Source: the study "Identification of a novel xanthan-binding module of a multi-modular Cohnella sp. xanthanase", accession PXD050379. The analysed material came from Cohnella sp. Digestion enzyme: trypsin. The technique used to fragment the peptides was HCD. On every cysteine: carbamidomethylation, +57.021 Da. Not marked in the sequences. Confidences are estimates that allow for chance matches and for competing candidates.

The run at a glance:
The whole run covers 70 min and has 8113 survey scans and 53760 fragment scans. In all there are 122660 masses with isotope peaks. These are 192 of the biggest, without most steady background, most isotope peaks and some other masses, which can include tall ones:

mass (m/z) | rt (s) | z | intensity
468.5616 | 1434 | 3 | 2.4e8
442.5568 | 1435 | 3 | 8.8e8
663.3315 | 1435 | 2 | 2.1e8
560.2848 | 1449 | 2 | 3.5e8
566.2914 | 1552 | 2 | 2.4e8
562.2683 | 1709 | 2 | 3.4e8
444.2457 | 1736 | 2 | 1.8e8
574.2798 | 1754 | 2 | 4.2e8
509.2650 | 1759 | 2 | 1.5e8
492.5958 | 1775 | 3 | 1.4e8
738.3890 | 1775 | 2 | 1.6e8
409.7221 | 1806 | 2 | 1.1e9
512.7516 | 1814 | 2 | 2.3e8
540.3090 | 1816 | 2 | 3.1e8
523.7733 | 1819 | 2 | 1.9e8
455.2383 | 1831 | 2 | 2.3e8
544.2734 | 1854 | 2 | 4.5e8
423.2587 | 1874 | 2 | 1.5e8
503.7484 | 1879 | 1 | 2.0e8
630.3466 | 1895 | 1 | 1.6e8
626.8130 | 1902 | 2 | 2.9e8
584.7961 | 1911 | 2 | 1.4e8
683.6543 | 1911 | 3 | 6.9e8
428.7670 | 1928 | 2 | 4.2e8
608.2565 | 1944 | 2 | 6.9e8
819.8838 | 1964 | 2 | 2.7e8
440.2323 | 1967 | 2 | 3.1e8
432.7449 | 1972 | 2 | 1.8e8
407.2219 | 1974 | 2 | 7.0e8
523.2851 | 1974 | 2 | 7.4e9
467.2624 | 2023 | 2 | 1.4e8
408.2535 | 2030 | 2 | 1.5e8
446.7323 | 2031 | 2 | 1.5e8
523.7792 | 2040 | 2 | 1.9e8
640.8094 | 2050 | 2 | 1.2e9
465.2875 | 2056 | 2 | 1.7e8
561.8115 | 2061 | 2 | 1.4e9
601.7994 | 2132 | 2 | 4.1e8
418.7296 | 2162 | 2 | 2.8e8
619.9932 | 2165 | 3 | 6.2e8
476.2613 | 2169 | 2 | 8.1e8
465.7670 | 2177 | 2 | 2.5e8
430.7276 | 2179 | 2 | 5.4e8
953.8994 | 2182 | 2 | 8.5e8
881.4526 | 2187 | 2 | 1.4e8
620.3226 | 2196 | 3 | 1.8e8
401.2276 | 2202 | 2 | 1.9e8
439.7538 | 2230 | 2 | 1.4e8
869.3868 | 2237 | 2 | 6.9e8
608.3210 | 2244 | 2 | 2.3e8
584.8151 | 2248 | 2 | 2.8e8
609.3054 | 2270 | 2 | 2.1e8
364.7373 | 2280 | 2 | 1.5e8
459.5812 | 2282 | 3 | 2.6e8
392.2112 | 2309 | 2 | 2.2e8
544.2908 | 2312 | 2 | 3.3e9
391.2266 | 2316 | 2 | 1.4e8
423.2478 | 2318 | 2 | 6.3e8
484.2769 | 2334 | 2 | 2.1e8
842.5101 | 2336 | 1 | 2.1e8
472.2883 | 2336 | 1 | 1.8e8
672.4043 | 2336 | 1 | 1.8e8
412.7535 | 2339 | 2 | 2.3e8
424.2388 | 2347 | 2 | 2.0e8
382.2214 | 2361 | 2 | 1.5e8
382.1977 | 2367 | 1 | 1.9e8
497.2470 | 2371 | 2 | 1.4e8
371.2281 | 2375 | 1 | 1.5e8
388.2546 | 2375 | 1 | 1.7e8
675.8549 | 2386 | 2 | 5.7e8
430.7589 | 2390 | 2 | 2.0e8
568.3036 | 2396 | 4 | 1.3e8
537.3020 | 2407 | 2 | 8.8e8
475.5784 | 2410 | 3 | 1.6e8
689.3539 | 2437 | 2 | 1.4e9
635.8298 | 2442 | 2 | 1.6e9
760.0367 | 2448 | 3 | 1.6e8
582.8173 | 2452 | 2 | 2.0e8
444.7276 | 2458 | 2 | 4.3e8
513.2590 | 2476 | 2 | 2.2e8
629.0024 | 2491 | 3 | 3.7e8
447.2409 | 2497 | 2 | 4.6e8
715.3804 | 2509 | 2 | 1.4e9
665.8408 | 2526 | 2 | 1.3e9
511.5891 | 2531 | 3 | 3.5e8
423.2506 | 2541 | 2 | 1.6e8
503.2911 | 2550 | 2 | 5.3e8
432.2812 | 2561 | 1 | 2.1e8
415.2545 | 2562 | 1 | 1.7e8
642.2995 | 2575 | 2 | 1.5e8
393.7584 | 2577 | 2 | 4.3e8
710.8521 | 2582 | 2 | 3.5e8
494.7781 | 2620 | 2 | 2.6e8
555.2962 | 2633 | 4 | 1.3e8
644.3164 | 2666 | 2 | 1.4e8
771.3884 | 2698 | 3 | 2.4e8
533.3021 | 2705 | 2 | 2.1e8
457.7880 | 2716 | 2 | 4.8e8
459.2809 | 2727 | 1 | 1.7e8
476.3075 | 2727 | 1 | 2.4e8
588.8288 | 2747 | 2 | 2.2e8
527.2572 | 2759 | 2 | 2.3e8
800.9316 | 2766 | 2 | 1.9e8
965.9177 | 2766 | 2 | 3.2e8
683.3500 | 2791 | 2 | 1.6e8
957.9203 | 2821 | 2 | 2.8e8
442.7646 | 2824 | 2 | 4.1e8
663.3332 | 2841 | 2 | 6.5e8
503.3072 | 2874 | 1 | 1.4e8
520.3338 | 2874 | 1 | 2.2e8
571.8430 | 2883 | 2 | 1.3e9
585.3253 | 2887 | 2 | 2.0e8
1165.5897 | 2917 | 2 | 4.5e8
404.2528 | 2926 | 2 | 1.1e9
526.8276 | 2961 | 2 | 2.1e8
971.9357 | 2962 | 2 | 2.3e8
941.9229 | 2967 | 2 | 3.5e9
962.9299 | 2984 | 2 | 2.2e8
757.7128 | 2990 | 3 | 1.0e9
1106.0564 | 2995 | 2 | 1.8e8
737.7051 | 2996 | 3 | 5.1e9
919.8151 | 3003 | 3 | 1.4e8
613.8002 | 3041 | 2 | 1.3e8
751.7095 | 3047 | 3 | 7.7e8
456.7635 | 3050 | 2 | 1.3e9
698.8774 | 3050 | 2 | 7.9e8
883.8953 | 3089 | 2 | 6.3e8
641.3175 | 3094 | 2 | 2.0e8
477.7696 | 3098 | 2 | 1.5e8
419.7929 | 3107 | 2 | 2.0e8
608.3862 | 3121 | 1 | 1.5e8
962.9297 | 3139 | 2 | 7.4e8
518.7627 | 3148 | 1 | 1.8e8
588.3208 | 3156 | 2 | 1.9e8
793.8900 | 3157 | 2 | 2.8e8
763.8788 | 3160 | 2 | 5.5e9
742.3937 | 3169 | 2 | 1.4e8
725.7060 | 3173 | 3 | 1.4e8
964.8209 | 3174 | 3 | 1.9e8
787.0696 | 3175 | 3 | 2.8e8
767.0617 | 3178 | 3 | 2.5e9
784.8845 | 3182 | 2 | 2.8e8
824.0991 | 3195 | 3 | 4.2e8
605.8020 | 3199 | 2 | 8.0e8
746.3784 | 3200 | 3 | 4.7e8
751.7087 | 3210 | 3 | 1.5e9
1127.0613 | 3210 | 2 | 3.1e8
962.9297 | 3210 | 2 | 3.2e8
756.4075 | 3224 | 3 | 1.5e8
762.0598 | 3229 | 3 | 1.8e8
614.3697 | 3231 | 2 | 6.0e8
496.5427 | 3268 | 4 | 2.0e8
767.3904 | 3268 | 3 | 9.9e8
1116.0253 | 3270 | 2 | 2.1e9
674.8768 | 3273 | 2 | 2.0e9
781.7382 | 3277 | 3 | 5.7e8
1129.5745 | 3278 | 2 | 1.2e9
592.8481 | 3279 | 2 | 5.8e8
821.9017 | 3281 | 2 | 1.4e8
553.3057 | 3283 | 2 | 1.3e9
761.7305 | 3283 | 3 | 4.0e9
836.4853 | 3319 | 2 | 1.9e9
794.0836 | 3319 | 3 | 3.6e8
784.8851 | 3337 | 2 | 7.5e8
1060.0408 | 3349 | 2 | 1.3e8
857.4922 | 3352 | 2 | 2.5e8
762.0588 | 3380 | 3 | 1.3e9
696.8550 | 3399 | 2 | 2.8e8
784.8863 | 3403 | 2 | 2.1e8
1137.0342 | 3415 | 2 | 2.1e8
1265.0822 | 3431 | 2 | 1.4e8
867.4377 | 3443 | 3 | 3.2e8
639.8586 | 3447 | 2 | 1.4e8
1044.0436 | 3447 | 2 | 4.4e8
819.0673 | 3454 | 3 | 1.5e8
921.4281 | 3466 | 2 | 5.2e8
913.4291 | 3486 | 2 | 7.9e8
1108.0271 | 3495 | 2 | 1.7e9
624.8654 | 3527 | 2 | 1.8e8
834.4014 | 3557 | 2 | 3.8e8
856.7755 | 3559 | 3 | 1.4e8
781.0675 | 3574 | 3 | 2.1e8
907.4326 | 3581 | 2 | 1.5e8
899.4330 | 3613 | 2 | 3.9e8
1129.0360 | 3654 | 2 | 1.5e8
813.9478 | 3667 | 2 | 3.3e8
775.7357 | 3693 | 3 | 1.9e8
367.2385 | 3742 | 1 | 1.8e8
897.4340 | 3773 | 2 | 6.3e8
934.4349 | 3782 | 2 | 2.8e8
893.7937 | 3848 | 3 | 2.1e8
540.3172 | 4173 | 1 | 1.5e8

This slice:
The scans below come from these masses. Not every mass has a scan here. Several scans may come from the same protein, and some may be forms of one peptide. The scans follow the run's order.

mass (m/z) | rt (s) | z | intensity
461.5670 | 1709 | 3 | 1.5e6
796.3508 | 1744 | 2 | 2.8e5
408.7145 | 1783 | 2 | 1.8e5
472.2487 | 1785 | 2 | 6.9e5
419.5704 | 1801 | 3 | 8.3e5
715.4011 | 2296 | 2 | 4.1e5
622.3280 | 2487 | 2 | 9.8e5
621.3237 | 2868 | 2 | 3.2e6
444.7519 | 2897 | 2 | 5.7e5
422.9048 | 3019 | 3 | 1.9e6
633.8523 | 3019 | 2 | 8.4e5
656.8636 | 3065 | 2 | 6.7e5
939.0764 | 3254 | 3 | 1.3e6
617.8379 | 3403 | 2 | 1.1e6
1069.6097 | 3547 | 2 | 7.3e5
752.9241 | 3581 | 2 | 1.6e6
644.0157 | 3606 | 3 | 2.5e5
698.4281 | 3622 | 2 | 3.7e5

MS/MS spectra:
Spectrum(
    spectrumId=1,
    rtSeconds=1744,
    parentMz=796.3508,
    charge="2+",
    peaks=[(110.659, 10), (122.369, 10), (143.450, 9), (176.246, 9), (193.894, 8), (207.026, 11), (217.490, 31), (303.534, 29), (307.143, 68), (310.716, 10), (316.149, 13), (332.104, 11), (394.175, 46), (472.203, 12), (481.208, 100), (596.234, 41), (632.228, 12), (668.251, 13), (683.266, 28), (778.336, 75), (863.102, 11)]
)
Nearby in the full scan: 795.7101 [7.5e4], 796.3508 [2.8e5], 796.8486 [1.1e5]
Assignments: no assignments
Matches: no reliable match

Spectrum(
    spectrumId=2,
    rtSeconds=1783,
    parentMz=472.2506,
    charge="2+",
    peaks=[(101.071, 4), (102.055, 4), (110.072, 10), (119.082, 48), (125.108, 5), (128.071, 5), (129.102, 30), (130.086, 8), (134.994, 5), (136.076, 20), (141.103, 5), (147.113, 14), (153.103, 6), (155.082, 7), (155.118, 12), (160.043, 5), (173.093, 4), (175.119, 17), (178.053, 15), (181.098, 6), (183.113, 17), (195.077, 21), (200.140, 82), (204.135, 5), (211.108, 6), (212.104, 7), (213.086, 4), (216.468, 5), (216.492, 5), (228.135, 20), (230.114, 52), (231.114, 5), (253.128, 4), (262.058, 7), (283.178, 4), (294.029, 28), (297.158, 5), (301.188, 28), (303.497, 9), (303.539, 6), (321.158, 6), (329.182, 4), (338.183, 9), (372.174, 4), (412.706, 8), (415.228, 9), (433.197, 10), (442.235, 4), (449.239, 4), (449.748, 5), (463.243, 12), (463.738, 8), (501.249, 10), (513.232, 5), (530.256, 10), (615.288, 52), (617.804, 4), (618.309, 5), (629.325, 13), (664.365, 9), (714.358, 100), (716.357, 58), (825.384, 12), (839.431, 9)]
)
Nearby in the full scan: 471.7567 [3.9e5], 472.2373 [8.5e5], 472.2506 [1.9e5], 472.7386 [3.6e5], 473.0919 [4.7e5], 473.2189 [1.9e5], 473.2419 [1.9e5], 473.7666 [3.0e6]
Assignments:
y1 +K: 147.113
y2 +G: 204.135
y3 +P: 301.188
y4 +N: 415.228
y5 +D: 530.256
y6 +V: 629.325
y7 +S: 716.357
b2 +NL: 228.135
y1-H2O: 129.102
y1-NH3: 130.086
y3-H2O: 283.178
y5-NH3: 513.232
b2-NH3: 211.108
b3-H2O: 297.158
a2: 200.140
precursor-H2O++: 463.243
precursor-NH3++: 463.738
Matches:
#1 NLSVDNPGK	0.90
From: ATP synthase subunit a (atpB, A0ABT6TTQ4, Cohnella hashimotonis)

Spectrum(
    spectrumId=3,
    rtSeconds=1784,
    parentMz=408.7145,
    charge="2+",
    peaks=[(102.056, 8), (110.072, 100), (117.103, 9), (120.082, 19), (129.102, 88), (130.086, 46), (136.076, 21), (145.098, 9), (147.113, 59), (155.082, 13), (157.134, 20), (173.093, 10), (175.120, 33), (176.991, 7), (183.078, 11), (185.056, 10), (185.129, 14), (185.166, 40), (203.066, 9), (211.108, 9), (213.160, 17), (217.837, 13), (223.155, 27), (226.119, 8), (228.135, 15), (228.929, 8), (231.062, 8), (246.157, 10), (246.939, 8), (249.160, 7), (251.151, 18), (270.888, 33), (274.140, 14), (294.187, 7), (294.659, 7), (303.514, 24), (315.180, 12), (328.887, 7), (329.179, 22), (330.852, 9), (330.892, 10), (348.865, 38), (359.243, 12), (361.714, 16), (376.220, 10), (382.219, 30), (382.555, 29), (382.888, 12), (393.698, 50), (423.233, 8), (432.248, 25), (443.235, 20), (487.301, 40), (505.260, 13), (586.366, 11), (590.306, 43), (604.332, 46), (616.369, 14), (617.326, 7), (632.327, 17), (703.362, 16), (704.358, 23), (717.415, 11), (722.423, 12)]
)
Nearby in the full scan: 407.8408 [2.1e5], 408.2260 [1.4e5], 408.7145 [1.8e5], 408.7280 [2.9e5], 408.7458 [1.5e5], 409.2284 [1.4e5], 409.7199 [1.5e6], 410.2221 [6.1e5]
Assignments:
y1 +R: 175.120
y2 +A: 246.157
y3 +L: 359.243
y4 +Q: 487.301
y5 +V: 586.366
b2 +DD: 231.062
a2: 203.066
Matches:
#1 DDVQLAR	0.80
From: Alpha-amylase family glycosyl hydrolase (KB449_26665, A0ABT6TQH7, Cohnella hashimotonis), if the peptide is right

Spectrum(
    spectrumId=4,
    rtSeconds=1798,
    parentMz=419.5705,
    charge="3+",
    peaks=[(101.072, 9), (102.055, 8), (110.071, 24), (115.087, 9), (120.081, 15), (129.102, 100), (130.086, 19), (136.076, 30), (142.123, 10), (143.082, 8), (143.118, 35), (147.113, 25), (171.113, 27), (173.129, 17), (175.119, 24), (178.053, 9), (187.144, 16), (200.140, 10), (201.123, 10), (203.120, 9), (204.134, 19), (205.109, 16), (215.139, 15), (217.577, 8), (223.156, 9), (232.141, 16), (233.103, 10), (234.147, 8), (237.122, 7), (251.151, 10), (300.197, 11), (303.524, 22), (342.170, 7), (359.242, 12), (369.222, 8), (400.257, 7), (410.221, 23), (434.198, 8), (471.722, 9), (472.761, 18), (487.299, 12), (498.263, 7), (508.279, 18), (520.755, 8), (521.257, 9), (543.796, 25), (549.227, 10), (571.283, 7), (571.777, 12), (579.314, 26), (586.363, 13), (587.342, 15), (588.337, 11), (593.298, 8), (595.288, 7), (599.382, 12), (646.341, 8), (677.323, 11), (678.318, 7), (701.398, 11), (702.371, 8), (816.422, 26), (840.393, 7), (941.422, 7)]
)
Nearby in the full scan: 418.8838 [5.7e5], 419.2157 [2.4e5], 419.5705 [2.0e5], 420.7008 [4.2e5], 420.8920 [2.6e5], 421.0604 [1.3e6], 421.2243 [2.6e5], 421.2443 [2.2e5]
Assignments:
y1 +R: 175.119
y3 +LA: 359.242
y4 +Q: 487.299
y5 +V: 586.363
y6 +D: 701.398
y7 +D: 816.422
y8++ +K: 472.761
y9++ +A: 508.279
y10++ +A: 543.796
y11++ +A: 579.314
b2 +VA: 171.113
a2: 143.118
Imm-Q: 101.072
Matches:
#1 VAAAKDDVQLAR	0.99
From: Alpha-amylase family glycosyl hydrolase (KB449_26665, A0ABT6TQH7, Cohnella hashimotonis)

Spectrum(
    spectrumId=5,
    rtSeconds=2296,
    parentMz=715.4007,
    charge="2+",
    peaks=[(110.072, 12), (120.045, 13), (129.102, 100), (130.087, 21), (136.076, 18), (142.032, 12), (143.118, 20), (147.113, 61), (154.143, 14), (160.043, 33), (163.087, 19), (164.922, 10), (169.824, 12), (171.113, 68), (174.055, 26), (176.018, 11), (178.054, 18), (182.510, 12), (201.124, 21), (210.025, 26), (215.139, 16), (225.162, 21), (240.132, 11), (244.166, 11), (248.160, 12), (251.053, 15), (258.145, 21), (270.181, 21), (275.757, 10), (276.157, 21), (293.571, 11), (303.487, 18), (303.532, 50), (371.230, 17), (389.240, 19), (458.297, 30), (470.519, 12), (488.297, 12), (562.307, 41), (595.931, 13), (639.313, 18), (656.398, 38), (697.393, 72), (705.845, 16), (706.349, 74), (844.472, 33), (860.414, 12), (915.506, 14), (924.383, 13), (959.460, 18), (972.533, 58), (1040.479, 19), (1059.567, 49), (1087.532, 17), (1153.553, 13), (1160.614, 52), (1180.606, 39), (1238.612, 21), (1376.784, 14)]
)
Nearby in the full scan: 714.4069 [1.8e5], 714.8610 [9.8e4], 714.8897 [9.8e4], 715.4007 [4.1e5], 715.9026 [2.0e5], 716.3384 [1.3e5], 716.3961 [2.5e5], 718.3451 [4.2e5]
Assignments:
y1 +K: 147.113
y2 +T: 248.160
y4 +PL: 458.297
y6 +PT: 656.398
y8 +ST: 844.472
y9 +A: 915.506
y10 +G: 972.533
y11 +S: 1059.567
y12 +T: 1160.614
b2 +VA: 171.113
b3 +V: 270.181
b4 +T: 371.230
y1-H2O: 129.102
y1-NH3: 130.087
a2: 143.118
Matches:
#1 VAVTSGASTPTPLTK	0.99
From: 4-hydroxy-3-methylbut-2-enyl diphosphate reductase (ispH, A0ABT6TCY5, Cohnella hashimotonis)

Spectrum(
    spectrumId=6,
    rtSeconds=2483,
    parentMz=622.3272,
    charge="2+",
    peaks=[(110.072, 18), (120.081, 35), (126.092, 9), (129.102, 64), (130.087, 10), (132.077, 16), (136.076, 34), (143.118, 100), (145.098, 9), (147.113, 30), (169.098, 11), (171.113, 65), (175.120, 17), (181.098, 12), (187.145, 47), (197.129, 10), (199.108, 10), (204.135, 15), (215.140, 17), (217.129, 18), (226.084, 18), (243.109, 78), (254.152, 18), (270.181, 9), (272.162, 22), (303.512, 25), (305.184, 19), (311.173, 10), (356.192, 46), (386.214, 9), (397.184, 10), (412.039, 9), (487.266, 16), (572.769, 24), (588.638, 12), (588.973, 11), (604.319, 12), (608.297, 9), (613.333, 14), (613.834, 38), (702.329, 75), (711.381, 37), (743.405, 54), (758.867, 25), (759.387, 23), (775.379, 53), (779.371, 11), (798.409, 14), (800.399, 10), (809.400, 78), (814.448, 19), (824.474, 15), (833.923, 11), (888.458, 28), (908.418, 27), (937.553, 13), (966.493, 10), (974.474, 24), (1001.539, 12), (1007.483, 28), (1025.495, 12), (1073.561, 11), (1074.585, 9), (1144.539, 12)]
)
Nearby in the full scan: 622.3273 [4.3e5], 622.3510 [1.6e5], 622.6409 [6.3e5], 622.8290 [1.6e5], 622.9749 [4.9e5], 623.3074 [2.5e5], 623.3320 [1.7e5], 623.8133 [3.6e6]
Assignments:
y1 +R: 175.120
y6: 743.405
y7 +A: 814.448
y8 +C: 974.474
y9 +V: 1073.561
b2 +GL: 171.113
b3 +V: 270.181
b7: 711.381
a2: 143.118
precursor-H2O++: 613.333
Matches:
#1 GLVCAPITQER	0.85
From: Riboflavin biosynthesis protein RibBA (ribBA, A0ABT6TF39, Cohnella hashimotonis)

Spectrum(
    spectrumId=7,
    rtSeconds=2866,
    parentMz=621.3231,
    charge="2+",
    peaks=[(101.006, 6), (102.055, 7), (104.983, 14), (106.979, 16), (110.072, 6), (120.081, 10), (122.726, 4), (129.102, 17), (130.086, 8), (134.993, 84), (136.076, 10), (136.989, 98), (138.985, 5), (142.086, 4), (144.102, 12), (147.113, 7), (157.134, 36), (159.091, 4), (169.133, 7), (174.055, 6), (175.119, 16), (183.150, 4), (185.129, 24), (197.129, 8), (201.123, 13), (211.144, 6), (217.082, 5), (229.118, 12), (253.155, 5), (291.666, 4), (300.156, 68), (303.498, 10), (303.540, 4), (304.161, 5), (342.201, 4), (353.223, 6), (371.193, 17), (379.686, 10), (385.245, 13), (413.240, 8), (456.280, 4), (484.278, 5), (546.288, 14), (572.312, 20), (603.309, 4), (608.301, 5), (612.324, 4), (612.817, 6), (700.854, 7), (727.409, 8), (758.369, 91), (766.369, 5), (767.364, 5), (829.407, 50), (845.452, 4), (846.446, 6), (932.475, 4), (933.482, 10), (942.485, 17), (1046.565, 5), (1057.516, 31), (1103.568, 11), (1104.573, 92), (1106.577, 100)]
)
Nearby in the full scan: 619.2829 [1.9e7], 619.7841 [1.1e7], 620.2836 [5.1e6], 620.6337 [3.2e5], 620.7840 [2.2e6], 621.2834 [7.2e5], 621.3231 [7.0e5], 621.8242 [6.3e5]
Assignments:
y1 +R: 175.119
y2 +E: 304.161
y4 +IE: 546.288
y6 +PD: 758.369
y6++: 379.686
y7 +A: 829.407
y8 +I: 942.485
y9 +D: 1057.516
b2 +AL: 185.129
b3 +D: 300.156
b4 +I: 413.240
b5 +A: 484.278
a2: 157.134
a4: 385.245
a5: 456.280
LDI internal: 342.201
Imm-E: 102.055
Matches:
#1 ALDIAPDIEER	0.99
From: Nucleoside hydrolase (KB449_10015, A0ABT6TEN3, Cohnella hashimotonis)

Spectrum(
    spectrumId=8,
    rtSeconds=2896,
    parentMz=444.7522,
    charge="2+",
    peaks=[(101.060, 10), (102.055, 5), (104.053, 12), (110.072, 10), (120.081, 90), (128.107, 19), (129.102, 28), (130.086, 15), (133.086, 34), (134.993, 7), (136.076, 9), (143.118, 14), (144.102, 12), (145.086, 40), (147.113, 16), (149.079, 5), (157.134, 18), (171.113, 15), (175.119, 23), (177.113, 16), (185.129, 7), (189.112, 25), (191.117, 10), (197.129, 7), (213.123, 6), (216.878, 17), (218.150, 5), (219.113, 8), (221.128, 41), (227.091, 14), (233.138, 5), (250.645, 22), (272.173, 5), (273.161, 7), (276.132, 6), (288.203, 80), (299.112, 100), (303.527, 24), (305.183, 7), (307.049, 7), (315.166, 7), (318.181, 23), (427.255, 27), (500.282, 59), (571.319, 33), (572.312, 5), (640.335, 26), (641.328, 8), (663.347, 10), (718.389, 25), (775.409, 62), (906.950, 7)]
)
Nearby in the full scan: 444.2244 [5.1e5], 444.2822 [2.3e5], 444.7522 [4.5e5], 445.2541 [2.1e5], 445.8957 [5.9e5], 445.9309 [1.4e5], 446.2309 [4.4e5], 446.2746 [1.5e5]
Assignments:
y1 +R: 175.119
y2 +L: 288.203
y4 +PD: 500.282
y4++: 250.645
y5 +A: 571.319
y6 +F: 718.389
y7 +G: 775.409
b2 +LG: 171.113
b3 +F: 318.181
a2: 143.118
FA-CO internal: 191.117
FA internal: 219.113
GFA internal: 276.132
Imm-F: 120.081
Matches:
#1 LGFAPDLR	0.99
From: Riboflavin biosynthesis protein RibBA (ribBA, A0ABT6TF39, Cohnella hashimotonis)

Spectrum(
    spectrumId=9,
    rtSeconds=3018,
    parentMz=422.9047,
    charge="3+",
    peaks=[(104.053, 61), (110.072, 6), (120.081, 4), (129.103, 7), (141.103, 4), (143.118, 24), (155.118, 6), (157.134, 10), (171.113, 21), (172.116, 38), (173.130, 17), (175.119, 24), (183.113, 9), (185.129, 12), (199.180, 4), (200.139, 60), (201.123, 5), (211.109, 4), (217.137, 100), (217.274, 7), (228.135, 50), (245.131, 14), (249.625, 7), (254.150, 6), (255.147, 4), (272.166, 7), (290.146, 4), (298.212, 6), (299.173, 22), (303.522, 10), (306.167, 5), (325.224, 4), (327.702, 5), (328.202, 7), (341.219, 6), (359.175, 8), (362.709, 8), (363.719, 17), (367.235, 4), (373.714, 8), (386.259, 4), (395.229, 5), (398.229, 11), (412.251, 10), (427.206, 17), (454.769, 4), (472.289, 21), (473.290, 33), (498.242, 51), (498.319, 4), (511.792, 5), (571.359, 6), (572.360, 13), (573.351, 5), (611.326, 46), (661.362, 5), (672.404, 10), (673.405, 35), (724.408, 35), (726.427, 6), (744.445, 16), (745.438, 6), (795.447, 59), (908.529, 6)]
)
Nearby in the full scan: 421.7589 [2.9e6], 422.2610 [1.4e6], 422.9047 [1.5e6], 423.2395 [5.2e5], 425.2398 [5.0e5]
Assignments:
y1 +R: 175.119
y2 +D: 290.146
y3 +H: 427.206
y4 +A: 498.242
y4++: 249.625
y5 +I: 611.326
y5++: 306.167
y6 +L: 724.408
y6++: 362.709
y7 +A: 795.447
y7++: 398.229
y8 +I: 908.529
y8++: 454.769
y9++ +N: 511.792
b2 +ML: 245.131
b3 +N: 359.175
a2: 217.137
IA-CO internal: 157.134
IA internal: 185.129
LN-CO internal: 200.139
LN internal: 228.135
IAL internal: 298.212
NIA internal: 299.173
LNI internal: 341.219
Imm-M: 104.053
Imm-H: 110.072
Matches:
#1 MLNIALIAHDR	0.99
From: Methylglyoxal synthase (mgsA, A0ABT6THU2, Cohnella hashimotonis)

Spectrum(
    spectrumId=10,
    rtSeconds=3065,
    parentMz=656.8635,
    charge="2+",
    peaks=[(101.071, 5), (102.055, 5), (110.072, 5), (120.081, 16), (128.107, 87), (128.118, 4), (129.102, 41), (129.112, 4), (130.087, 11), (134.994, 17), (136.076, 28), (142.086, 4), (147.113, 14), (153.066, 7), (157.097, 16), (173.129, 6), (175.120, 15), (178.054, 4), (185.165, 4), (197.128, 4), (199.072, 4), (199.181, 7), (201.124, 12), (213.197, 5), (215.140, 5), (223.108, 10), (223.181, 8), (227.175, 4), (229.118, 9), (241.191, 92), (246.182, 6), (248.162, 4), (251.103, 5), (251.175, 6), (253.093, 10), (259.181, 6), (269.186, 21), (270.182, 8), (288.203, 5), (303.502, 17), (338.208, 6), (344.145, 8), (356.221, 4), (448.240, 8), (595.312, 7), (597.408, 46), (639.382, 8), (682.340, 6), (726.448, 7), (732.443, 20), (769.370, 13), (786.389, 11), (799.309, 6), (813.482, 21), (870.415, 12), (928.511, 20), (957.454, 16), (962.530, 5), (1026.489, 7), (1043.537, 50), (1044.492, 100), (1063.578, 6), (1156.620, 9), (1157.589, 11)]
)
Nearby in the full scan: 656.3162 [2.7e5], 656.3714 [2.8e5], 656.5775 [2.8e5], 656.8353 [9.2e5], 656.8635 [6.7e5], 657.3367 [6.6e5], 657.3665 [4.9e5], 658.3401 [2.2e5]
Assignments:
y1 +R: 175.120
y2 +L: 288.203
y5 +PVL: 597.408
y6 +E: 726.448
y7 +S: 813.482
y8 +D: 928.511
y9 +D: 1043.537
y10 +I: 1156.620
b2 +GV: 157.097
b3 +I: 270.182
a2: 129.102
IDD internal: 344.145
Imm-E: 102.055
Imm-R: 129.112
Matches:
#1 GVIDDSEPVLLR	0.99
From: Riboflavin biosynthesis protein RibBA (ribBA, A0ABT6TF39, Cohnella hashimotonis)

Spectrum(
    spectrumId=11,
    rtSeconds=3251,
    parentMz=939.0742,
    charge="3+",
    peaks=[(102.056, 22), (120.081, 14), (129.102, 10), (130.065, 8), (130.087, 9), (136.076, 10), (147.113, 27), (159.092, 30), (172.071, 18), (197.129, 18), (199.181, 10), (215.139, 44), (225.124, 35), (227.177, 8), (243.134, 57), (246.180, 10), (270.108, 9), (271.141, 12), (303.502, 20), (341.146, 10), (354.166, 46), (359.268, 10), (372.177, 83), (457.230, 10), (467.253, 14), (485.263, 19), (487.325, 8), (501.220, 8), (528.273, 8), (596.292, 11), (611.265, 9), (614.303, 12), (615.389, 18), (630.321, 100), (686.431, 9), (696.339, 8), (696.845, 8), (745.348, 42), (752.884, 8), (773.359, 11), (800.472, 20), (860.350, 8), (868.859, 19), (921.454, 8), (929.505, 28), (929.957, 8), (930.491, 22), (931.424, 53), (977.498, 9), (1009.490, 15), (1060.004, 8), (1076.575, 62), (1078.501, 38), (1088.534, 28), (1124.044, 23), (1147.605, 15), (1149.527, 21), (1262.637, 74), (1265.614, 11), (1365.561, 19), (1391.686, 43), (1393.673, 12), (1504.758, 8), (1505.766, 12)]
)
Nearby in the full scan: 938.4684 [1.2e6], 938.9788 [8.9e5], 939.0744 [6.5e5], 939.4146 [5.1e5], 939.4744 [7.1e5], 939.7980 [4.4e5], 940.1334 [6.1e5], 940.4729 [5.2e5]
Assignments:
y6: 630.321
y7 +D: 745.348
y8 +W: 931.424
y9 +F: 1078.501
y10 +A: 1149.527
b2 +GN: 172.071
b3 +V: 271.141
b13: 1365.561
b16++ +WNA: 868.859
b16-NH3++: 860.350
Imm-E: 102.056
Imm-F: 120.081
Imm-W: 159.092
Matches:
#1 GNVEEPEHDGTAEWNAFWDPEGTAR at M+1	0.90
From: Nucleoside hydrolase (KB449_10015, A0ABT6TEN3, Cohnella hashimotonis)

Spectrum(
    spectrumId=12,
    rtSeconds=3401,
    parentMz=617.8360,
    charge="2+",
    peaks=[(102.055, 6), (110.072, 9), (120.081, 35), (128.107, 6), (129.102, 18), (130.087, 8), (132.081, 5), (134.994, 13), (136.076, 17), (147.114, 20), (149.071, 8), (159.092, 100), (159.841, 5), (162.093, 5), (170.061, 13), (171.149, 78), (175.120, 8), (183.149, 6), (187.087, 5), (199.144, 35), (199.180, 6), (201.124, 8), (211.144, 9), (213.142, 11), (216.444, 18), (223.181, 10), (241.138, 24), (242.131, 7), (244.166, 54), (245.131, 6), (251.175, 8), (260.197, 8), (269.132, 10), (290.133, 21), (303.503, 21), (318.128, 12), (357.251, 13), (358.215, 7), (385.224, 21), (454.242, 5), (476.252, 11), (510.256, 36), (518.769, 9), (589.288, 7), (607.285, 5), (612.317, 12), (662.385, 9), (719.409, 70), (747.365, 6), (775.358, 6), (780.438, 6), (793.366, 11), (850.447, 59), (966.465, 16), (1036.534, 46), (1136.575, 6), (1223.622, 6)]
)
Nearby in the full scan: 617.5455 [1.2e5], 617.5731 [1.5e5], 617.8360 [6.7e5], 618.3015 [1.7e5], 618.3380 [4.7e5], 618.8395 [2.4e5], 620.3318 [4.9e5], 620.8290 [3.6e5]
Assignments:
y1 +K: 147.114
y2 +P: 244.166
y3 +L: 357.251
y6 +GTF: 662.385
y7 +G: 719.409
y8 +M: 850.447
y9 +W: 1036.534
y9++: 518.769
b2 +VV: 199.144
b3 +W: 385.224
y1-H2O: 129.102
y1-NH3: 130.087
y9-NH3++: 510.256
a2: 171.149
LP-CO internal: 183.149
LP internal: 211.144
WM-CO internal: 290.133
WM internal: 318.128
FLP internal: 358.215
Imm-F: 120.081
Imm-W: 159.092
Matches:
#1 VVWMGGTFLPK	0.99
From: Nucleoside hydrolase (KB449_10015, A0ABT6TEN3, Cohnella hashimotonis)

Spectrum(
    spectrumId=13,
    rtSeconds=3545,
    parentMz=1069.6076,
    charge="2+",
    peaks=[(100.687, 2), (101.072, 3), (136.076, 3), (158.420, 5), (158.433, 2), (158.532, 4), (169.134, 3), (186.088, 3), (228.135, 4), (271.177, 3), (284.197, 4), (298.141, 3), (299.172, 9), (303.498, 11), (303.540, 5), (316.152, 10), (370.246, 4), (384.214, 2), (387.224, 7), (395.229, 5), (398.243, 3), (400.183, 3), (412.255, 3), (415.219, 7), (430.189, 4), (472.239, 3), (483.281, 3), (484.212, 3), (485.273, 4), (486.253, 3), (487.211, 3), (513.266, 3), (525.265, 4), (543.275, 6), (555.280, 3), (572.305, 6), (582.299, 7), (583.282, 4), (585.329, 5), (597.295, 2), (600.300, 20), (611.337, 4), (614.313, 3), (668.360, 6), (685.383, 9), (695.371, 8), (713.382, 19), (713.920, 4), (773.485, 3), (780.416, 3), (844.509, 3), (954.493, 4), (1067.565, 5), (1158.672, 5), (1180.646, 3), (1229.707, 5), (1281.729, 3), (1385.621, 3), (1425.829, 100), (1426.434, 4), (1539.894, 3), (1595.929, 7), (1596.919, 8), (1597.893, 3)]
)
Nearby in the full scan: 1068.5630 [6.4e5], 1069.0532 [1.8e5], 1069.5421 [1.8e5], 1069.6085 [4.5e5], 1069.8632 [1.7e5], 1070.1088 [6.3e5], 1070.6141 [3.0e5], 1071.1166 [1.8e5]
Assignments:
y7: 773.485
y8 +A: 844.509
y11 +TNV: 1158.672
y12 +A: 1229.707
y14 +PV: 1425.829
y16 +GI: 1595.929
b3 +LSD: 316.152
b4 +V: 415.219
b5 +Q: 543.275
b6 +G: 600.300
b7 +I: 713.382
b3-H2O: 298.141
b5-H2O: 525.265
b6-NH3: 583.282
b7-H2O: 695.371
a4: 387.224
a6: 572.305
a7: 685.383
QG internal: 186.088
VQ internal: 228.135
QGI internal: 299.172
VQGI internal: 398.243
DVQG internal: 400.183
Imm-Q: 101.072
y16 13C: 1596.919
Matches:
#1 LSDVQGIPVATNVATAELLVK	0.90
From: Methylglyoxal synthase (mgsA, A0ABT6THU2, Cohnella hashimotonis)

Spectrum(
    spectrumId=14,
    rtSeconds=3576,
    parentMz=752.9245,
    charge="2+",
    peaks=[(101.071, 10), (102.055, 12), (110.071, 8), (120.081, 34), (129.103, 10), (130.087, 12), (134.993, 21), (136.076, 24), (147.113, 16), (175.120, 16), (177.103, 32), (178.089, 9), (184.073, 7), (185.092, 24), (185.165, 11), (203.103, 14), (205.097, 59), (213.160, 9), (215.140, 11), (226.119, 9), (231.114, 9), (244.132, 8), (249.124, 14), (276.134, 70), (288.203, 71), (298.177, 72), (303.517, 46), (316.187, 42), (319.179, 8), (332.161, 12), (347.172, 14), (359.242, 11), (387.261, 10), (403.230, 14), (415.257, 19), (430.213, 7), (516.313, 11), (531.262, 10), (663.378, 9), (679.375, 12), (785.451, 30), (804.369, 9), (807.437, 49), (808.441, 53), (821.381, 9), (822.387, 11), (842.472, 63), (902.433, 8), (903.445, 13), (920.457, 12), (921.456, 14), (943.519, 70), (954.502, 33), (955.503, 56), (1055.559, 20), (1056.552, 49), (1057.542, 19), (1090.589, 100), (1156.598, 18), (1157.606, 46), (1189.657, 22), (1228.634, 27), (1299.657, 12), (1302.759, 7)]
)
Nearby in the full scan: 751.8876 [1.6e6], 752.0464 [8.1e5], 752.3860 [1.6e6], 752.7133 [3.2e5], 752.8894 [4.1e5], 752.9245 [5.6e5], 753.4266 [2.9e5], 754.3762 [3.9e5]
Assignments:
y1 +R: 175.120
y3 +LA: 359.242
y7: 785.451
y8 +G: 842.472
y9 +T: 943.519
y10 +F: 1090.589
y11 +V: 1189.657
y12 +L: 1302.759
b2 +TT: 203.103
b3 +L: 316.187
b4 +V: 415.257
b6 +FT: 663.378
b2-H2O: 185.092
b3-H2O: 298.177
a4: 387.261
Imm-F: 120.081
Matches:
#1 TTLVFTGPLTDLAR	0.99
From: Nucleoside hydrolase (KB449_10015, A0ABT6TEN3, Cohnella hashimotonis)
Likely also present: GFATTAFGAYLDLR, 2+, precursor 751.89. Ions: b2 205.097, b3 276.134, y2 288.203, y3 403.230, y4 516.313, y5 679.375, y7 807.437, y8 954.502

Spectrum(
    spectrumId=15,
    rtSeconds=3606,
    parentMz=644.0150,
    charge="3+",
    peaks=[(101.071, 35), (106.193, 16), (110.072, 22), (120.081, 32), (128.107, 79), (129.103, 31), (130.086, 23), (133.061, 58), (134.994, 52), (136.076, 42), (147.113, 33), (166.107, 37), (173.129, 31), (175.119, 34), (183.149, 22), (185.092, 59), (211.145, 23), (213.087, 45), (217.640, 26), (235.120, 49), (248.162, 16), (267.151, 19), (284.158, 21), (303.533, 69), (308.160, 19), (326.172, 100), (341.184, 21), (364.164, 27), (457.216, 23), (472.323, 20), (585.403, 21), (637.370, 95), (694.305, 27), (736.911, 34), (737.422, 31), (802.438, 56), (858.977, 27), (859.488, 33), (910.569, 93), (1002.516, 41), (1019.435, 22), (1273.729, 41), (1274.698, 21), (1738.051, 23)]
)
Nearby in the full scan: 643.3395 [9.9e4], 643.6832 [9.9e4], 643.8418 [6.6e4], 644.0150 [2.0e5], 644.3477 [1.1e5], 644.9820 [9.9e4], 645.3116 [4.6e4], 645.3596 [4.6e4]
Assignments:
y1 +R: 175.119
y4 +ALL: 472.323
y5 +I: 585.403
y8 +PDI: 910.569
y11 +PHE: 1273.729
y11++: 637.370
y13++ +AQ: 736.911
y14++ +M: 802.438
y15++ +L: 858.977
b2 +DP: 213.087
b3 +L: 326.172
b4 +M: 457.216
b3-H2O: 308.160
a2: 185.092
PL-CO internal: 183.149
PL internal: 211.145
PH internal: 235.120
PHE internal: 364.164
Imm-Q: 101.071
Imm-H: 110.072
Matches:
#1 DPLMAQPHEPDIIALLR at M+1	0.99
From: Methylglyoxal synthase (mgsA, A0ABT6THU2, Cohnella hashimotonis)

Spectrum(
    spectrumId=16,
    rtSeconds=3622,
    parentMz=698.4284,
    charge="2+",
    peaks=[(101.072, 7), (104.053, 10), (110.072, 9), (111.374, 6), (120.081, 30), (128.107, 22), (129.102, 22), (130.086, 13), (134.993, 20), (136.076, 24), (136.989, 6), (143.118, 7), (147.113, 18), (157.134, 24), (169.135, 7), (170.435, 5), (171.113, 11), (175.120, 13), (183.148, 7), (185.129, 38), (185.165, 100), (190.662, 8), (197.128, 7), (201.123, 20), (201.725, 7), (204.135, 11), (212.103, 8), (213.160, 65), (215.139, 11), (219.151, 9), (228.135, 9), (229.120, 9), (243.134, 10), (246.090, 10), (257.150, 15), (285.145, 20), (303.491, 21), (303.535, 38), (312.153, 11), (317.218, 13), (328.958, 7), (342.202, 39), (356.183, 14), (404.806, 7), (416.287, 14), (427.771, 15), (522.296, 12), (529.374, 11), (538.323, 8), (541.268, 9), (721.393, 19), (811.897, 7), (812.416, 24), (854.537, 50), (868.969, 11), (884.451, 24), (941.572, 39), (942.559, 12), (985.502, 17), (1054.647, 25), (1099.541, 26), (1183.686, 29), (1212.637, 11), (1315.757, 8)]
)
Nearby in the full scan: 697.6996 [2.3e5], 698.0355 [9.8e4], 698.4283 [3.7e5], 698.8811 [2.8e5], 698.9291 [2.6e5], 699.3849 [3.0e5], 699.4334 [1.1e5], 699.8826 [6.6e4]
Assignments:
y1 +K: 147.113
y2 +G: 204.135
y4 +IV: 416.287
y5 +I: 529.374
y8 +PDL: 854.537
y8++: 427.771
y9 +S: 941.572
y10 +L: 1054.647
y11 +E: 1183.686
b2 +LV: 213.160
b3 +E: 342.202
y1-H2O: 129.102
y1-NH3: 130.086
a2: 185.165
Matches:
#1 LVELSPDLIIVGK	0.98
From: Iron complex transport system substrate-binding protein (DFP98_10251, A0A3D9KPR8, Cohnella phaseoli)

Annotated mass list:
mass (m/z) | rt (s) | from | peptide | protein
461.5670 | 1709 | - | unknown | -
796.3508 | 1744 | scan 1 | unknown | -
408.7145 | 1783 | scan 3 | DDVQLAR (uncertain) | Alpha-amylase family glycosyl hydrolase (A0ABT6TQH7), if the peptide is right
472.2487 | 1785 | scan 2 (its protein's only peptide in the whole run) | NLSVDNPGK | atpB (rests on one peptide)
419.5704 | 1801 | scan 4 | VAAAKDDVQLAR | Alpha-amylase family glycosyl hydrolase (A0ABT6TQH7)
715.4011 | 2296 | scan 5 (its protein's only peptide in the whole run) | VAVTSGASTPTPLTK | ispH (rests on one peptide)
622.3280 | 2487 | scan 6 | GLVCAPITQER | ribBA
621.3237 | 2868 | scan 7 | ALDIAPDIEER | Nucleoside hydrolase (A0ABT6TEN3)
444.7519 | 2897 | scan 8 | LGFAPDLR | ribBA
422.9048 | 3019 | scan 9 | MLNIALIAHDR | mgsA
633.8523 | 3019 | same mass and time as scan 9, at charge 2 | MLNIALIAHDR | mgsA
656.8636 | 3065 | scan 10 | GVIDDSEPVLLR | ribBA
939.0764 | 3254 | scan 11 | GNVEEPEHDGTAEWNAFWDPEGTAR at M+1 | Nucleoside hydrolase (A0ABT6TEN3)
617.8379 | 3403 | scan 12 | VVWMGGTFLPK | Nucleoside hydrolase (A0ABT6TEN3)
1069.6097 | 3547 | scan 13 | LSDVQGIPVATNVATAELLVK | mgsA
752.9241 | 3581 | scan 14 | TTLVFTGPLTDLAR | Nucleoside hydrolase (A0ABT6TEN3)
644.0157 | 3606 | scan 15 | DPLMAQPHEPDIIALLR at M+1 | mgsA
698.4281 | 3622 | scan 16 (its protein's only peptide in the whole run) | LVELSPDLIIVGK | Iron complex transport system substrate-binding protein (A0A3D9KPR8) (rests on one peptide)

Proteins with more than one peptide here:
- Scans 6, 8 and 10: 3 peptides of Riboflavin biosynthesis protein RibBA (ribBA, A0ABT6TF39, Cohnella hashimotonis). These scans cover residues 57-67, 243-254 and 326-333 of its 428 residues.
- Scans 7, 11, 12 and 14: 4 peptides of Nucleoside hydrolase (KB449_10015, A0ABT6TEN3, Cohnella hashimotonis). These scans cover residues 118-142 and 146-181 of its 306 residues.
- Scans 9, 13 and 15: 3 peptides of Methylglyoxal synthase (mgsA, A0ABT6THU2, Cohnella hashimotonis). These scans cover residues 1-11 and 81-118 of its 140 residues.